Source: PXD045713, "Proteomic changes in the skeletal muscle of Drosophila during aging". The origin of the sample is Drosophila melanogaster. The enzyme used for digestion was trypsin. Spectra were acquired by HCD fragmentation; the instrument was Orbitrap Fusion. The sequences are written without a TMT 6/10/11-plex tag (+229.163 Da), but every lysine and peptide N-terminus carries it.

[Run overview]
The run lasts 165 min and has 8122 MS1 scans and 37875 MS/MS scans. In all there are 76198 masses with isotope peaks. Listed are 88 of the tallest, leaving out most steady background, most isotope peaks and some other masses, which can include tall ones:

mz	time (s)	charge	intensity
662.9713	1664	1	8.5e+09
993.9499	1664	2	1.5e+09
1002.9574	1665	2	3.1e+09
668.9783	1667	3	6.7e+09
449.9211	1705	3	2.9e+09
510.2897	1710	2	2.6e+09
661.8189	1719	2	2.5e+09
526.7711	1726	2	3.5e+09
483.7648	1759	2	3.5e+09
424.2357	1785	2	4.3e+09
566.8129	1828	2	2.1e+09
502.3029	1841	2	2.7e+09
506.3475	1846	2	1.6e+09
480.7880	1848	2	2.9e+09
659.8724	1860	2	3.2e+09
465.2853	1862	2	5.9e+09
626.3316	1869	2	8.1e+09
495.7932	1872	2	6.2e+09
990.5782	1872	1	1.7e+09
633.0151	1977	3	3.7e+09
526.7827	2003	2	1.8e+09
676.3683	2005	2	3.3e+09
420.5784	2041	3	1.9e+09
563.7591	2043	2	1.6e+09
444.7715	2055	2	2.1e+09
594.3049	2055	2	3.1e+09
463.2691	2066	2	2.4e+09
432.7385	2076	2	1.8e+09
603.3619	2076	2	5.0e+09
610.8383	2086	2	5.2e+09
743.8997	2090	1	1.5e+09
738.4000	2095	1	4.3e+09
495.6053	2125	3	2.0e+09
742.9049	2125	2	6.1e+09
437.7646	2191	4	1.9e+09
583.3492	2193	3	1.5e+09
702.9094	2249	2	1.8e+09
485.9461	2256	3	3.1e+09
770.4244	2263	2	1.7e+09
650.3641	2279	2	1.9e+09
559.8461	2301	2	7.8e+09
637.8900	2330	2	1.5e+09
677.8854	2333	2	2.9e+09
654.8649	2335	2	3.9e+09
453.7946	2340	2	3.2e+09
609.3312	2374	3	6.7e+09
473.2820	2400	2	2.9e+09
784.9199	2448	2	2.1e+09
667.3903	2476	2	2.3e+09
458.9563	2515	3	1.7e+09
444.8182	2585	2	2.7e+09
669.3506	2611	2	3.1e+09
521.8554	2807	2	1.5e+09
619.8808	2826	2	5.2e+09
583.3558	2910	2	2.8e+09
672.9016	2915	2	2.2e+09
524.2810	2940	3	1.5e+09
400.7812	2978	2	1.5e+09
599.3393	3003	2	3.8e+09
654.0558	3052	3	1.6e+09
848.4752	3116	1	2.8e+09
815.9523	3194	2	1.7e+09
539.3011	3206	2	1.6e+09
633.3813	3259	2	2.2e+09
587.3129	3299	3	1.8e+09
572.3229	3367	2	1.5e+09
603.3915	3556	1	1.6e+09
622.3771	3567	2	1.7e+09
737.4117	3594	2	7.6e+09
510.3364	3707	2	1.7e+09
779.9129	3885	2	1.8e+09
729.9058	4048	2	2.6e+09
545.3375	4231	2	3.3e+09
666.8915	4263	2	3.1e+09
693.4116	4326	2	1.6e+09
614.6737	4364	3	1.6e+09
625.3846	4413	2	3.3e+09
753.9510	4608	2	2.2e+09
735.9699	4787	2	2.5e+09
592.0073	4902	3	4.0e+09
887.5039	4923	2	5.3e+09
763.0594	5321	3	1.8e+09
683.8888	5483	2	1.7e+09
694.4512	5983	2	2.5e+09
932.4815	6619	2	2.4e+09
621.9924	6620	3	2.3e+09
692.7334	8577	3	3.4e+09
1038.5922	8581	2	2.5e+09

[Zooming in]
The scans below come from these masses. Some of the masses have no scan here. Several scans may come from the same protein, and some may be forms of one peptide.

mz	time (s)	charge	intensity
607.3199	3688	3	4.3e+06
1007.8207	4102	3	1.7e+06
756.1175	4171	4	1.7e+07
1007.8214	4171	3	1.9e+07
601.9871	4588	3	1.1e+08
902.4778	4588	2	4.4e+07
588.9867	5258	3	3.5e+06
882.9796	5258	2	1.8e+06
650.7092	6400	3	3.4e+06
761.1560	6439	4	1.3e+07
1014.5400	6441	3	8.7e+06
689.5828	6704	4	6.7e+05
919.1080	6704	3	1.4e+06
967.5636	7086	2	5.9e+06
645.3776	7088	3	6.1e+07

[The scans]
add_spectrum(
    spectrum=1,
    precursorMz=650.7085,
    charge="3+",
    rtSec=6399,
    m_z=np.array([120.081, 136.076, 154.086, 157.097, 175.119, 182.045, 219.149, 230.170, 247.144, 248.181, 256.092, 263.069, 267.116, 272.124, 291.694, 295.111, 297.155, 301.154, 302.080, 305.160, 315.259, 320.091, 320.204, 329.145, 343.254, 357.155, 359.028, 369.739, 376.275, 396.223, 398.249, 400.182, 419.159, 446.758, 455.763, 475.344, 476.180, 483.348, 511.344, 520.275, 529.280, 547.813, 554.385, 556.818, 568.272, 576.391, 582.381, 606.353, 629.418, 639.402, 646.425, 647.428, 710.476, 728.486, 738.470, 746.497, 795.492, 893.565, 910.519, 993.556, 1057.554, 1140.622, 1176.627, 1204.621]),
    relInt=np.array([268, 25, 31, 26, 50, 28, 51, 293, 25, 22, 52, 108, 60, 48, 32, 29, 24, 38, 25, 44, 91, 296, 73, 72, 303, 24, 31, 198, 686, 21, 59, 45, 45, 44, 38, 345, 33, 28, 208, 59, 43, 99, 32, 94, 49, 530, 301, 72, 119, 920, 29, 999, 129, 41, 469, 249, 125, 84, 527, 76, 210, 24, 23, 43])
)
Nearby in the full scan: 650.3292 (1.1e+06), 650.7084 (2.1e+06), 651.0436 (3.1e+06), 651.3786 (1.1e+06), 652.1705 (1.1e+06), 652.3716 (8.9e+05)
Peak assignments:
y1: 376.275
y2: 475.344
y3: 576.391
y4: 647.428
y5: 746.497
y6: 893.565
b1: 343.254
b3: 511.344
b4: 582.381
b5: 639.402
b6: 738.470
b7: 795.492
b8: 910.519
b9: 1057.554
b10: 1204.621
y4-H2O: 629.418
y5-H2O: 728.486
b9-CH4SO: 993.556
b10-CH4SO: 1140.622
a1: 315.259
a3: 483.348
a4: 554.385
a6: 710.476
a10: 1176.627
int(GV): 157.097
int(FV-CO): 219.149
int(FV): 247.144
int(DM[Oxidation]): 263.069
int(M[Oxidation]F-CO): 267.116
int(VGD): 272.124
int(M[Oxidation]F): 295.111
int(PAAG): 297.155
int(GDM[Oxidation]): 320.091
int(GVGD): 329.145
int(PAAGV): 396.223
int(VGDM[Oxidation]): 419.159
imm. F: 120.081
cleaved tag: 230.170
Rank 1: LPAAGVGDM[Oxidation]FVATVK
Estimated confidence: secure
Other contenders: none found
From: Large ribosomal subunit protein uL14 (RpL23, P48159)

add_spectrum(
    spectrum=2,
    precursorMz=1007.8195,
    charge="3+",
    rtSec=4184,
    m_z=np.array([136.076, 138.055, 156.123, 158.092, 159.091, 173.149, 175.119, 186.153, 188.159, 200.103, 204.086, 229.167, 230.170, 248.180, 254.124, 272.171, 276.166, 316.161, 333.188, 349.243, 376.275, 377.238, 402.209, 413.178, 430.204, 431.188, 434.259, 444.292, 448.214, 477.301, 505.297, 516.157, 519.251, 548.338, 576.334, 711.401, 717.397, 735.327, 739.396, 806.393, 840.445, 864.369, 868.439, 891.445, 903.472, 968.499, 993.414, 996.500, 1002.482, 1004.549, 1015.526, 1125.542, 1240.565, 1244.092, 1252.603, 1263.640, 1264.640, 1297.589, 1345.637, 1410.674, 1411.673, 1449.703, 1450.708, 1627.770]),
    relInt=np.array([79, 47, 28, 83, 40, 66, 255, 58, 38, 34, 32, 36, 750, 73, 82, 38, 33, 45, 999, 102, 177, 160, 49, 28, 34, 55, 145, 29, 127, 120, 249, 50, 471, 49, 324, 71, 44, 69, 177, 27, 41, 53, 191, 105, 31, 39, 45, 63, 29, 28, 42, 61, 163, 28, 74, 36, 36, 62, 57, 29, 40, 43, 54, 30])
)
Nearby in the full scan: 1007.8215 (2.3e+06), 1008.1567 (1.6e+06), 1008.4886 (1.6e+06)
Peak assignments:
y1: 175.119
y2: 276.166
y3: 333.188
y4: 448.214
y5: 519.251
y7: 735.327
y8: 864.369
y9: 993.414
y12²⁺: 806.393
y14²⁺: 891.445
b1: 377.238
b2: 434.259
b3: 505.297
b4: 576.334
b5: 739.396
b6: 868.439
b7: 996.500
b8: 1125.542
b9: 1240.565
b10: 1297.589
b11: 1410.674
y1-NH3: 158.092
y3-NH3: 316.161
y4-H2O: 430.204
y4-NH3: 431.188
a1: 349.243
a3: 477.301
a4: 548.338
a5: 711.401
a6: 840.445
a7: 968.499
int(GAA): 200.103
int(KEET): 717.397
imm. Y: 136.076
cleaved tag: 230.170
b11 isotope: 1411.673
Rank 1: FGAAYEQEDGINFKEETDADGTR
Estimated confidence: secure
Other contenders: none found
From: Cuticular protein 100A (Cpr100A, Q9VA32)

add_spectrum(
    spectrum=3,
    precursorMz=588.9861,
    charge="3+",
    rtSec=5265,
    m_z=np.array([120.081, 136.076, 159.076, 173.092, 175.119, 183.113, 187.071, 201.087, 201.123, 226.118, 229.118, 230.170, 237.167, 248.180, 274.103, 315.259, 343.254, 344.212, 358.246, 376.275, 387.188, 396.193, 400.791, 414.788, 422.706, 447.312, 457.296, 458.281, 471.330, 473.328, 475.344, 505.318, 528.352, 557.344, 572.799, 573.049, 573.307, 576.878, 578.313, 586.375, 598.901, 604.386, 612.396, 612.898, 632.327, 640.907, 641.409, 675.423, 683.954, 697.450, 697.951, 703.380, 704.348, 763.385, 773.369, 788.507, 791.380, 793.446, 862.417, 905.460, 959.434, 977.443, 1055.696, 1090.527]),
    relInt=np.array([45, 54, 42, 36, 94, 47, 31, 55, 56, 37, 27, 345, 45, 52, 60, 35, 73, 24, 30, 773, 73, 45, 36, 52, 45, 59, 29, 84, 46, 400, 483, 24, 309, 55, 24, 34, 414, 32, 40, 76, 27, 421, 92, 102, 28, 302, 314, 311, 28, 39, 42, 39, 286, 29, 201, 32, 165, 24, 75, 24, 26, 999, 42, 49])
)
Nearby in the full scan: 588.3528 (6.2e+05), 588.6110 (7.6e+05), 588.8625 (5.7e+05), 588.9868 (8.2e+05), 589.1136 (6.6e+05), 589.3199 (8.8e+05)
Peak assignments:
y1: 376.275
y2: 475.344
y3: 604.386
y4: 675.423
y5: 788.507
b1: 343.254
b2: 458.281
b3: 573.307
b4: 704.348
b5: 791.380
b6: 862.417
b7: 977.443
b8: 1090.527
y3-H2O: 586.375
b5-H2O: 773.369
b7-H2O: 959.434
a1: 315.259
a5: 763.385
int(SA): 159.076
int(AE-CO): 173.092
int(AD): 187.071
int(AE): 201.087
int(DL-CO): 201.123
int(DL): 229.118
int(SAD): 274.103
int(SADL): 387.188
cleaved tag: 230.170
Rank 1: LDDMSADLAEVK
Estimated confidence: secure
Other contenders: none found
From: ATP-binding cassette sub-family F member 2 (Dmel\CG9281, Q9VXR5)

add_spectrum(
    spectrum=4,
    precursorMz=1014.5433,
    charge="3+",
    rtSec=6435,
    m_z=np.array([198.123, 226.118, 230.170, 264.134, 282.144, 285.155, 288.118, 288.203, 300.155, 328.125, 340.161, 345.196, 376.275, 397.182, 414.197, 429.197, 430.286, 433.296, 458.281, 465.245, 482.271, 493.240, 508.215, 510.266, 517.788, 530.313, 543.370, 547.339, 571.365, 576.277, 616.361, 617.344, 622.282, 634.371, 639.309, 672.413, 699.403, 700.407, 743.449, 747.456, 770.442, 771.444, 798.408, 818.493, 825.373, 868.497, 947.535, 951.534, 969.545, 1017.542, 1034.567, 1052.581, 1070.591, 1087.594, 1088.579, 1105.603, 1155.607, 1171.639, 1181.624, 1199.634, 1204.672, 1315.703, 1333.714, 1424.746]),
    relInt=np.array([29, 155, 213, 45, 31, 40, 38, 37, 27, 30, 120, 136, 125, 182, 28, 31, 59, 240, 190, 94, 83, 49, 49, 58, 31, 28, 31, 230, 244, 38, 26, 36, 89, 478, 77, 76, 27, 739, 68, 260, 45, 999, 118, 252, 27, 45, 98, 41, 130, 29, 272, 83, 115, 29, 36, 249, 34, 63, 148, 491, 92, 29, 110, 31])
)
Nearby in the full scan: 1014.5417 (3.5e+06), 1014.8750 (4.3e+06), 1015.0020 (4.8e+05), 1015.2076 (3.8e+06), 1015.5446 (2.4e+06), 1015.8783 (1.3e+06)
Peak assignments:
y1: 376.275
y2: 433.296
y3: 547.339
y4: 634.371
y5: 747.456
y6: 818.493
y7: 947.535
y8: 1034.567
y8²⁺: 517.788
y9: 1105.603
y10: 1204.672
y11: 1333.714
b1: 345.196
b2: 458.281
b3: 571.365
b4: 700.407
b5: 771.444
b6: 868.497
b7: 969.545
b8: 1070.591
b9: 1199.634
b11: 1424.746
y3-NH3: 530.313
y4-H2O: 616.361
y4-NH3: 617.344
y8-NH3: 1017.542
y9-H2O: 1087.594
y9-NH3: 1088.579
y11-H2O: 1315.703
b7-H2O: 951.534
b8-H2O: 1052.581
b9-H2O: 1181.624
a2: 430.286
a3: 543.370
a4: 672.413
a5: 743.449
a9: 1171.639
int(PQ-CO): 198.123
int(PQ): 226.118
int(PTT-H2O): 282.144
int(NGI): 285.155
int(ASE): 288.118
int(PTT): 300.155
int(PQN): 340.161
int(PQNG): 397.182
int(NGIE): 414.197
int(PTTE): 429.197
int(PQNGI): 510.266
int(PQNGIE): 639.309
cleaved tag: 230.170
Rank 1: DILEAPTTEPQNGIEVASEALSNGK
Estimated confidence: secure
Other contenders: none found
From: PTB domain-containing adapter protein ced-6 (ced-6, Q7JUY7)

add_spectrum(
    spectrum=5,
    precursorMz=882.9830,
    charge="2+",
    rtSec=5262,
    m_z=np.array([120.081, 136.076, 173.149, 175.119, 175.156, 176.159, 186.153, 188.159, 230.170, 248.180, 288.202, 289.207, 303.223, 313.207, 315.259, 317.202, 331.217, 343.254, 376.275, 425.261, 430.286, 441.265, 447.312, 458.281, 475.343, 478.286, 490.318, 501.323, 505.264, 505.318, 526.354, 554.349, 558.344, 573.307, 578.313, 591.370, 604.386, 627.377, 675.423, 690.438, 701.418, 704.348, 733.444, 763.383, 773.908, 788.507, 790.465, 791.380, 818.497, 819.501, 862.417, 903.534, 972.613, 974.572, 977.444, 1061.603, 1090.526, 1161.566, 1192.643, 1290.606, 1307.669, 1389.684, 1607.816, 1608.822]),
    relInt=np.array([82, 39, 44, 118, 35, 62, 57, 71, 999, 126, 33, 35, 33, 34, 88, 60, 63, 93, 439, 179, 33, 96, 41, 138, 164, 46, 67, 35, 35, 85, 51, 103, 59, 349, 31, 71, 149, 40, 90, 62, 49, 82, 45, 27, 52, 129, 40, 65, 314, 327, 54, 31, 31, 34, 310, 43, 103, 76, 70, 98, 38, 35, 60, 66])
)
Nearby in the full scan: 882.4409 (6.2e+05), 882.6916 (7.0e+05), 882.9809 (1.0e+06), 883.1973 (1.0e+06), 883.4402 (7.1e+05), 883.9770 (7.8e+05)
The same neutral mass as scan 3, in a different charge state and at about the same time. Shared peaks include that scan's b6, b7, b8, y1, y2, y3, y4 and y5.
Peak assignments:
y1: 376.275
y2: 475.343
y3: 604.386
y4: 675.423
y5: 788.507
y6: 903.534
y7: 974.572
y8: 1061.603
y9: 1192.643
y10: 1307.669
b1: 343.254
b2: 458.281
b3: 573.307
b4: 704.348
b5: 791.380
b6: 862.417
b7: 977.444
b8: 1090.526
b9: 1161.566
b10: 1290.606
b11: 1389.684
a1: 315.259
a2: 430.286
a5: 763.383
cleaved tag: 230.170
Rank 1: LDDMSADLAEVK
Estimated confidence: probable
Other contenders: none found
From: ATP-binding cassette sub-family F member 2 (Dmel\CG9281, Q9VXR5)

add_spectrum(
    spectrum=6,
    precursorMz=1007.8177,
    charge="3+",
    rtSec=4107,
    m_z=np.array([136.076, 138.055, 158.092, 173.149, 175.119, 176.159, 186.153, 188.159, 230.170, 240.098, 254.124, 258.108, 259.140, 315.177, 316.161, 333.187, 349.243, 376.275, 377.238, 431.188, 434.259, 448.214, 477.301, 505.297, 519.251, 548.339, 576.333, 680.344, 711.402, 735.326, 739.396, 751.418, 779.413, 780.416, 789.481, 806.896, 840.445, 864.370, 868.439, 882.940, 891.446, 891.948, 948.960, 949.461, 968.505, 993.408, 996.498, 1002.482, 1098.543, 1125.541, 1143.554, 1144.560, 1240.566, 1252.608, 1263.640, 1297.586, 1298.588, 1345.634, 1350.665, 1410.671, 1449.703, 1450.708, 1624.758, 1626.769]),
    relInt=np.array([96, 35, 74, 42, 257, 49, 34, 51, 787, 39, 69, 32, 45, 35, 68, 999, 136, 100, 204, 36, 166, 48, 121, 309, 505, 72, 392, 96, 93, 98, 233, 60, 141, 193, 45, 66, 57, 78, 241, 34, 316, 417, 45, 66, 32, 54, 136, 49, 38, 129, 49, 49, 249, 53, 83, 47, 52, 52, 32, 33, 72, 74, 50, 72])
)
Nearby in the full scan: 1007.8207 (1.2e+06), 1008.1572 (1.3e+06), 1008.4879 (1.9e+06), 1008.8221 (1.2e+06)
Same precursor as scan 2. Recurring here: that scan's y1, y3, y4, y5, y7, y8, y9 and y14²⁺.
Peak assignments:
y1: 175.119
y3: 333.187
y4: 448.214
y5: 519.251
y7: 735.326
y8: 864.370
y9: 993.408
y10: 1350.665
y14²⁺: 891.446
y15²⁺: 948.960
b1: 377.238
b2: 434.259
b3: 505.297
b4: 576.333
b5: 739.396
b6: 868.439
b7: 996.498
b8: 1125.541
b9: 1240.566
b10: 1297.586
b11: 1410.671
y1-NH3: 158.092
y2-NH3: 259.140
y3-H2O: 315.177
y3-NH3: 316.161
y4-NH3: 431.188
y14-NH3²⁺: 882.940
a1: 349.243
a3: 477.301
a4: 548.339
a5: 711.402
a6: 840.445
a7: 968.505
int(EQ-H2O): 240.098
int(EQ): 258.108
imm. Y: 136.076
cleaved tag: 230.170
y14²⁺ isotope: 891.948
y15²⁺ isotope: 949.461
b10 isotope: 1298.588
Rank 1: FGAAYEQEDGINFKEETDADGTR
Estimated confidence: secure
Other contenders: none found
From: Cuticular protein 100A (Cpr100A, Q9VA32)

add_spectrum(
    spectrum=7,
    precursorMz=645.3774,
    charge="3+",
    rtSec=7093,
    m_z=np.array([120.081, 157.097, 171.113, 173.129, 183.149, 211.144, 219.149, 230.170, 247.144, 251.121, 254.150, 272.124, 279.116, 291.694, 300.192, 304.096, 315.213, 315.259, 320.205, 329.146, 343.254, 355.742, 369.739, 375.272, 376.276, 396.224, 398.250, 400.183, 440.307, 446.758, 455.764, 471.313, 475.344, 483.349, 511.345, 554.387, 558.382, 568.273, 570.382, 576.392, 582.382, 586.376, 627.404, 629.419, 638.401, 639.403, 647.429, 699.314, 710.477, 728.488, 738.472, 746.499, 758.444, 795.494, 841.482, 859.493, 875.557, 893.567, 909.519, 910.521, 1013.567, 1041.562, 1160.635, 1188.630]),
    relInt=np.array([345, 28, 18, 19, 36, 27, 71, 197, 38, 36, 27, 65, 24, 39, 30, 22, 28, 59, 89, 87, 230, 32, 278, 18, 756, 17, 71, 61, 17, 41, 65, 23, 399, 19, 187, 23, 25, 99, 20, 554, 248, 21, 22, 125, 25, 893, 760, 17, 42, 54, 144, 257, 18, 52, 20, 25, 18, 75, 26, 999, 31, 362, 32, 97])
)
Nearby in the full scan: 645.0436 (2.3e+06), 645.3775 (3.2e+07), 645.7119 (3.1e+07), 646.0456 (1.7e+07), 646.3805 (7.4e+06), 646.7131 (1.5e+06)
Compared with scan 1, this peptide measures about 15.99 Da lighter. The peaks in common include that scan's b7, b8, y1, y2, y3, y4, y5 and y6. Moved by the same mass: that scan's b9 to 1041.562, b10 to 1188.630.
Peak assignments:
y1: 376.276
y2: 475.344
y3: 576.392
y4: 647.429
y5: 746.499
y6: 893.567
b1: 343.254
b2: 440.307
b3: 511.345
b4: 582.382
b5: 639.403
b6: 738.472
b7: 795.494
b8: 910.521
b9: 1041.562
b10: 1188.630
y3-H2O: 558.382
y4-H2O: 629.419
y4-H2O²⁺: 315.213
y5-H2O: 728.488
y6-H2O: 875.557
a1: 315.259
a3: 483.349
a4: 554.387
a6: 710.477
a9: 1013.567
a10: 1160.635
int(GV): 157.097
int(VA): 171.113
int(FV-CO): 219.149
int(FV): 247.144
int(MF-CO): 251.121
int(VGD): 272.124
int(MF): 279.116
int(GDM): 304.096
int(GVGD): 329.146
int(PAAGV): 396.224
imm. F: 120.081
cleaved tag: 230.170
Rank 1: LPAAGVGDMFVATVK
Estimated confidence: secure
Other contenders: none found
From: Large ribosomal subunit protein uL14 (RpL23, P48159)

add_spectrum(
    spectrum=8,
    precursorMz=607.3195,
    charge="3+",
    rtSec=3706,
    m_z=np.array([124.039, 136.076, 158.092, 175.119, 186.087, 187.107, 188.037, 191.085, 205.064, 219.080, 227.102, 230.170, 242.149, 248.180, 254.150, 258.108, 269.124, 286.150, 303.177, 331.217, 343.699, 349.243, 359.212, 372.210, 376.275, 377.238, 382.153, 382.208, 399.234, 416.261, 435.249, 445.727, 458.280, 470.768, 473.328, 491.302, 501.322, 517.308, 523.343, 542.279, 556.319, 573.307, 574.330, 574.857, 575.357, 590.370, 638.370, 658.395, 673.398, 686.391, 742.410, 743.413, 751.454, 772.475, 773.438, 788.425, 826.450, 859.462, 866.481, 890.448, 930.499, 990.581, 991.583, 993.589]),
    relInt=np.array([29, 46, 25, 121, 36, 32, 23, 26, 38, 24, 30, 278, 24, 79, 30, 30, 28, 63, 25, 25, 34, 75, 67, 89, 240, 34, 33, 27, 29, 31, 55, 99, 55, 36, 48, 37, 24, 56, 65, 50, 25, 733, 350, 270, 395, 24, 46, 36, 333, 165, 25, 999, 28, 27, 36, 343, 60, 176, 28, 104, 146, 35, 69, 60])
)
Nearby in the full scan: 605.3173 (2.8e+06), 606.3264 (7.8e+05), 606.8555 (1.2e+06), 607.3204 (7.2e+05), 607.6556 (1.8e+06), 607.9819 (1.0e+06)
Peak assignments:
y1: 175.119
y2: 303.177
y3: 416.261
y4: 517.308
y5: 574.330
y6: 673.398
y7: 788.425
y8: 859.462
y9: 930.499
b1: 359.212
b2: 458.280
b3: 573.307
b4: 686.391
b5: 743.413
b6: 890.448
y1-NH3: 158.092
y2-NH3: 286.150
y3-NH3: 399.234
y5-H2O: 556.319
b6-CH4SO: 826.450
a1: 331.217
a4: 658.395
int(M[Oxidation]A-CO): 191.085
int(GM[Oxidation]): 205.064
int(M[Oxidation]A): 219.080
int(LQ): 242.149
int(AAD): 258.108
cleaved tag: 230.170
Rank 1: EVDIGM[Oxidation]AADVGTLQR
Estimated confidence: secure
Other contenders: none found
From: Delta(3,5)-Delta(2,4)-dienoyl-CoA isomerase, mitochondrial (Dmel\CG9577, Q9W5W8)

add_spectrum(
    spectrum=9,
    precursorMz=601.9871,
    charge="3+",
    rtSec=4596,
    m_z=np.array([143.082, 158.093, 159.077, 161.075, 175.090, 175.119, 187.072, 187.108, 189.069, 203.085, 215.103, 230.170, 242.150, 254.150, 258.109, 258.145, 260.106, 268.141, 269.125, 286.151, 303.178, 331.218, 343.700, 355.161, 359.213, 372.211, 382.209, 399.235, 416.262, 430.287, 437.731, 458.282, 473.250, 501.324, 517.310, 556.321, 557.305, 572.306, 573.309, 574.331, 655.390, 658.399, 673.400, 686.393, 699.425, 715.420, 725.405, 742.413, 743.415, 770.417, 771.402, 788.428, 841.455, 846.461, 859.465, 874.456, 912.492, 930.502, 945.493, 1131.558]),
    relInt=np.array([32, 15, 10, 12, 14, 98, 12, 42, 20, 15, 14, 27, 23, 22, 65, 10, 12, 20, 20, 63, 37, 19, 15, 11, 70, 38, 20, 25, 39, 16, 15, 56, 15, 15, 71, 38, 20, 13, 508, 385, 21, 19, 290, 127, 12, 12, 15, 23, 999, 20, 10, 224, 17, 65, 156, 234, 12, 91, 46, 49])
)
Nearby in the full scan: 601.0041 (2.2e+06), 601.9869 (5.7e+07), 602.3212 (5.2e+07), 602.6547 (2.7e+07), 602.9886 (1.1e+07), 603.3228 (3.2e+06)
Compared with scan 8, the neutral mass is about 16.00 Da lighter. Recurring here: that scan's y2, y3, y4, y5, y6, y7, y8 and y9. Shifted by that mass: that scan's b6 to 874.456.
Peak assignments:
y1: 175.119
y2: 303.178
y3: 416.262
y4: 517.310
y5: 574.331
y6: 673.400
y7: 788.428
y8: 859.465
y9: 930.502
b1: 359.213
b2: 458.282
b3: 573.309
b4: 686.393
b5: 743.415
b6: 874.456
b7: 945.493
b9: 1131.558
y1-NH3: 158.093
y2-NH3: 286.151
y3-NH3: 399.235
y5-H2O: 556.321
y5-NH3: 557.305
y6-H2O: 655.390
y7-H2O: 770.417
y7-NH3: 771.402
y8-H2O: 841.455
y9-H2O: 912.492
b5-H2O: 725.405
a1: 331.218
a2: 430.287
a4: 658.399
a5: 715.420
a6: 846.461
int(AA): 143.082
int(GT): 159.077
int(GM-CO): 161.075
int(MA-CO): 175.090
int(AD): 187.072
int(VD-CO): 187.108
int(GM): 189.069
int(MA): 203.085
int(VD): 215.103
int(LQ): 242.150
int(AAD): 258.109
int(VGT): 258.145
int(GMA): 260.106
cleaved tag: 230.170
Rank 1: EVDIGMAADVGTLQR
Estimated confidence: secure
Other contenders: none found
From: Delta(3,5)-Delta(2,4)-dienoyl-CoA isomerase, mitochondrial (Dmel\CG9577, Q9W5W8)

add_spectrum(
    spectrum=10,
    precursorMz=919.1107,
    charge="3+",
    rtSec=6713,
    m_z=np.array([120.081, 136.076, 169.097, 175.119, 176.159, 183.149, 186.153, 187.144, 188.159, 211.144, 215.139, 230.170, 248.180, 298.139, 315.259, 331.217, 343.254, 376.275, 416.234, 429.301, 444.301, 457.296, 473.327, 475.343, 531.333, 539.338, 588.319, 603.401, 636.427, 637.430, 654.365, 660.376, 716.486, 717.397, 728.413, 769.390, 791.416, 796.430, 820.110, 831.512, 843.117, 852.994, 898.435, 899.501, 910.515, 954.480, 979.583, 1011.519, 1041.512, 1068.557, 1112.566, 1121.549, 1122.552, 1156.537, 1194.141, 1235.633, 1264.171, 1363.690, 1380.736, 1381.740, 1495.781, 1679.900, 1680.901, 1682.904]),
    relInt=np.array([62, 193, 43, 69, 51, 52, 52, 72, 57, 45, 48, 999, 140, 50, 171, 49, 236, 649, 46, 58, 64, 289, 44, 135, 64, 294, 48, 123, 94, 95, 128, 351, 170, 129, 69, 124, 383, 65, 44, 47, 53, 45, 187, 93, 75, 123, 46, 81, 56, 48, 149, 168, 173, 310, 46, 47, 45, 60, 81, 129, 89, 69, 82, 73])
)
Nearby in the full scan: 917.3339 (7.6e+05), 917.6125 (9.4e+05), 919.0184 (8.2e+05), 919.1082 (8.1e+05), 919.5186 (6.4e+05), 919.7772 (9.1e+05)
Peak assignments:
y1: 376.275
y2: 539.338
y3: 654.365
y4: 769.390
y5: 898.435
y6: 1011.519
y7: 1112.566
b1: 331.217
b2: 444.301
b3: 531.333
b4: 660.376
b5: 791.416
b6: 954.480
b7: 1041.512
b8: 1156.537
imm. Y: 136.076
cleaved tag: 230.170
Rank 1: TLSEMYSDMENITIEDDYK
Estimated confidence: secure
Other contenders: none found
From: protein-serine/threonine phosphatase (PpD3, Q9VH81)

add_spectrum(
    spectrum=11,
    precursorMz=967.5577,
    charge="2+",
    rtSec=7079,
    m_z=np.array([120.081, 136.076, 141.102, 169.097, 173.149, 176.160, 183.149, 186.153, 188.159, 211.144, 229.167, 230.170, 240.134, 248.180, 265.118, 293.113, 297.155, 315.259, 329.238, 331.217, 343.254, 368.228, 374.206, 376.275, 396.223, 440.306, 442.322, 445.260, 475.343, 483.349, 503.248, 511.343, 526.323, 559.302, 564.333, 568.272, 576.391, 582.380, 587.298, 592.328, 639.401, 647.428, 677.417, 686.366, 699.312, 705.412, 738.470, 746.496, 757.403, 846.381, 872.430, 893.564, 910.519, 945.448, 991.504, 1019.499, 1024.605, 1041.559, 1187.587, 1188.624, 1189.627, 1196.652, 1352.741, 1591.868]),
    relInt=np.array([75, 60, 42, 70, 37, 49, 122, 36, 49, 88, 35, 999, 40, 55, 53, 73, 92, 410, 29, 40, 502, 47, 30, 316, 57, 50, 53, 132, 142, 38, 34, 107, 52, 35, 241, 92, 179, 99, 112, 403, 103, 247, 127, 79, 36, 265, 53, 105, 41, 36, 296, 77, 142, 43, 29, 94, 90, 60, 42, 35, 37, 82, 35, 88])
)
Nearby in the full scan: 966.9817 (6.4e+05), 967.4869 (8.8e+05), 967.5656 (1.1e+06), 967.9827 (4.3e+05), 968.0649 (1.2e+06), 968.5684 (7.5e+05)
Same neutral mass as scan 7, in a different charge state and at about the same time. Recurring here: scan 7's b9, b10, y1, y2, y3, y4, y5 and y6.
Peak assignments:
y1: 376.275
y2: 475.343
y3: 576.391
y4: 647.428
y5: 746.496
y6: 893.564
y7: 1024.605
y9: 1196.652
y11: 1352.741
y14: 1591.868
b1: 343.254
b2: 440.306
b3: 511.343
b4: 582.380
b5: 639.401
b6: 738.470
b8: 910.519
b9: 1041.559
b10: 1188.624
a1: 315.259
a3: 483.349
int(PA-CO): 141.102
int(PA): 169.097
int(PAA): 240.134
int(PAAG): 297.155
int(PAAGV): 396.223
imm. F: 120.081
cleaved tag: 230.170
b10 isotope: 1189.627
Rank 1: LPAAGVGDMFVATVK
Estimated confidence: probable
Other contenders: none found
From: Large ribosomal subunit protein uL14 (RpL23, P48159)

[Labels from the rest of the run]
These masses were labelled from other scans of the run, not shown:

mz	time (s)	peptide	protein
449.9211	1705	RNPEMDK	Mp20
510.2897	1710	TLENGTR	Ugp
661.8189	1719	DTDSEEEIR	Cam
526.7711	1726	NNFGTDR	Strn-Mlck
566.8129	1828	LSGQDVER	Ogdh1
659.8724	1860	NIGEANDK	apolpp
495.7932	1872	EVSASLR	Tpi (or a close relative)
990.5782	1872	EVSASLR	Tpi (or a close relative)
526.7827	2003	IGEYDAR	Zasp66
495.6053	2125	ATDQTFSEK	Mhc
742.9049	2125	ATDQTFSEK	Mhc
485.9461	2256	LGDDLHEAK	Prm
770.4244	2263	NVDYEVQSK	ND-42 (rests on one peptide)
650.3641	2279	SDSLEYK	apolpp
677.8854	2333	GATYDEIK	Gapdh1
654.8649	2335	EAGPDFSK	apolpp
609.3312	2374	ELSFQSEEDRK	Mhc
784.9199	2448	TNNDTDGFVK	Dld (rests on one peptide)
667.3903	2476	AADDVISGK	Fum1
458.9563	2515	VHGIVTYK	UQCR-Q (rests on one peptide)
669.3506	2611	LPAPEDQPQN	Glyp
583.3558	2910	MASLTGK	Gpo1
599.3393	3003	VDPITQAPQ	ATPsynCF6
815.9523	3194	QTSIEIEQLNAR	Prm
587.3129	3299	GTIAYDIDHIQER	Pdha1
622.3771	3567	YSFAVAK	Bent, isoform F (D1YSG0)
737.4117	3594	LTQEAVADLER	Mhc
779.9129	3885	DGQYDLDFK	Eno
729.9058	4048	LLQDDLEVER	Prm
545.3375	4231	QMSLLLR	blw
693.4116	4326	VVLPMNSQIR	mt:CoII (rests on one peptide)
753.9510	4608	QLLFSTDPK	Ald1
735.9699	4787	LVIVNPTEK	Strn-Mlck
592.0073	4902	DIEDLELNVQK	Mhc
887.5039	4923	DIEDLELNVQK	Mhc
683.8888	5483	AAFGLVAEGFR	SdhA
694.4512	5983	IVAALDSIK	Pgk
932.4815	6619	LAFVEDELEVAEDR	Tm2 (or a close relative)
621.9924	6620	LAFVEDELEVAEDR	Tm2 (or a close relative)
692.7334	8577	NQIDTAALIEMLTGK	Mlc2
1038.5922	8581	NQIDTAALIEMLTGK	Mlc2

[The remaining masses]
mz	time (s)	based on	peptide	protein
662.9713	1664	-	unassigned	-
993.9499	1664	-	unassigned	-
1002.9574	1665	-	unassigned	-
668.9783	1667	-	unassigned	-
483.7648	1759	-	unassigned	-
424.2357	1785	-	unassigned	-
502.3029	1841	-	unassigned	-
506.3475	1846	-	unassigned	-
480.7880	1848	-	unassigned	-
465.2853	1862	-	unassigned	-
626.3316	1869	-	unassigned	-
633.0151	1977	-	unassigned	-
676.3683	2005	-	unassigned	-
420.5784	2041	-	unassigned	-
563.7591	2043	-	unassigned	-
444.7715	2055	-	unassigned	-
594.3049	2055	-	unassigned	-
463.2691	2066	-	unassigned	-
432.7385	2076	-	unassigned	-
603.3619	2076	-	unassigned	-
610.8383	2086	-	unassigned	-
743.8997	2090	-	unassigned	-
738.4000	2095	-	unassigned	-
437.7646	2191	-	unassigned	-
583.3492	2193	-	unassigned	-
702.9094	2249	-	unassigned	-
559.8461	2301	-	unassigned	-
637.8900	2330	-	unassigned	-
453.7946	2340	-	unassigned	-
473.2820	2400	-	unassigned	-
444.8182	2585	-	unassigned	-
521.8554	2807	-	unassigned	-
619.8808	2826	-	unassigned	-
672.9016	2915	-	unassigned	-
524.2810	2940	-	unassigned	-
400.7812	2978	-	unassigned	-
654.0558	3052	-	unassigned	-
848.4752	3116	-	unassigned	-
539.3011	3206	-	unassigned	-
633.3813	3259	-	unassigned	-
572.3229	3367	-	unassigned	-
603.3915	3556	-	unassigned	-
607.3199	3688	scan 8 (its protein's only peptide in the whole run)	EVDIGM[Oxidation]AADVGTLQR	Delta(3,5)-Delta(2,4)-dienoyl-CoA isomerase, mitochondrial (Q9W5W8) (rests on one peptide)
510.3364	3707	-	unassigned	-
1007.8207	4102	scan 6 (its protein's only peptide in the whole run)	FGAAYEQEDGINFKEETDADGTR	Cpr100A (rests on one peptide)
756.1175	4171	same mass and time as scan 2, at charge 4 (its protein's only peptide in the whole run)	FGAAYEQEDGINFKEETDADGTR	Cpr100A (rests on one peptide)
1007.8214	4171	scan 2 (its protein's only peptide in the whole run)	FGAAYEQEDGINFKEETDADGTR	Cpr100A (rests on one peptide)
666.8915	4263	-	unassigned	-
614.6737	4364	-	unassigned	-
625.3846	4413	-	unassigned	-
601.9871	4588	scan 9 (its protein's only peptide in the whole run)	EVDIGMAADVGTLQR	Delta(3,5)-Delta(2,4)-dienoyl-CoA isomerase, mitochondrial (Q9W5W8) (rests on one peptide)
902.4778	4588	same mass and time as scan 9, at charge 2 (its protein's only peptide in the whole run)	EVDIGMAADVGTLQR	Delta(3,5)-Delta(2,4)-dienoyl-CoA isomerase, mitochondrial (Q9W5W8) (rests on one peptide)
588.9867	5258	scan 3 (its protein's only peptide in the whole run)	LDDMSADLAEVK	ATP-binding cassette sub-family F member 2 (Q9VXR5) (rests on one peptide)
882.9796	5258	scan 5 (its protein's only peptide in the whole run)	LDDMSADLAEVK	ATP-binding cassette sub-family F member 2 (Q9VXR5) (rests on one peptide)
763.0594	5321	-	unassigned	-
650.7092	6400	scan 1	LPAAGVGDM[Oxidation]FVATVK	RpL23
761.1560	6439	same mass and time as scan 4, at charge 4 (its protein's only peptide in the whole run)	DILEAPTTEPQNGIEVASEALSNGK	ced-6 (rests on one peptide)
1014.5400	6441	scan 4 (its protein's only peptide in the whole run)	DILEAPTTEPQNGIEVASEALSNGK	ced-6 (rests on one peptide)
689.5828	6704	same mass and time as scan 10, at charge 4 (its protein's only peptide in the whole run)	TLSEMYSDMENITIEDDYK	PpD3 (rests on one peptide)
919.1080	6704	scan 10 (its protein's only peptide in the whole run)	TLSEMYSDMENITIEDDYK	PpD3 (rests on one peptide)
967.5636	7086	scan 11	LPAAGVGDMFVATVK	RpL23
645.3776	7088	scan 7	LPAAGVGDMFVATVK	RpL23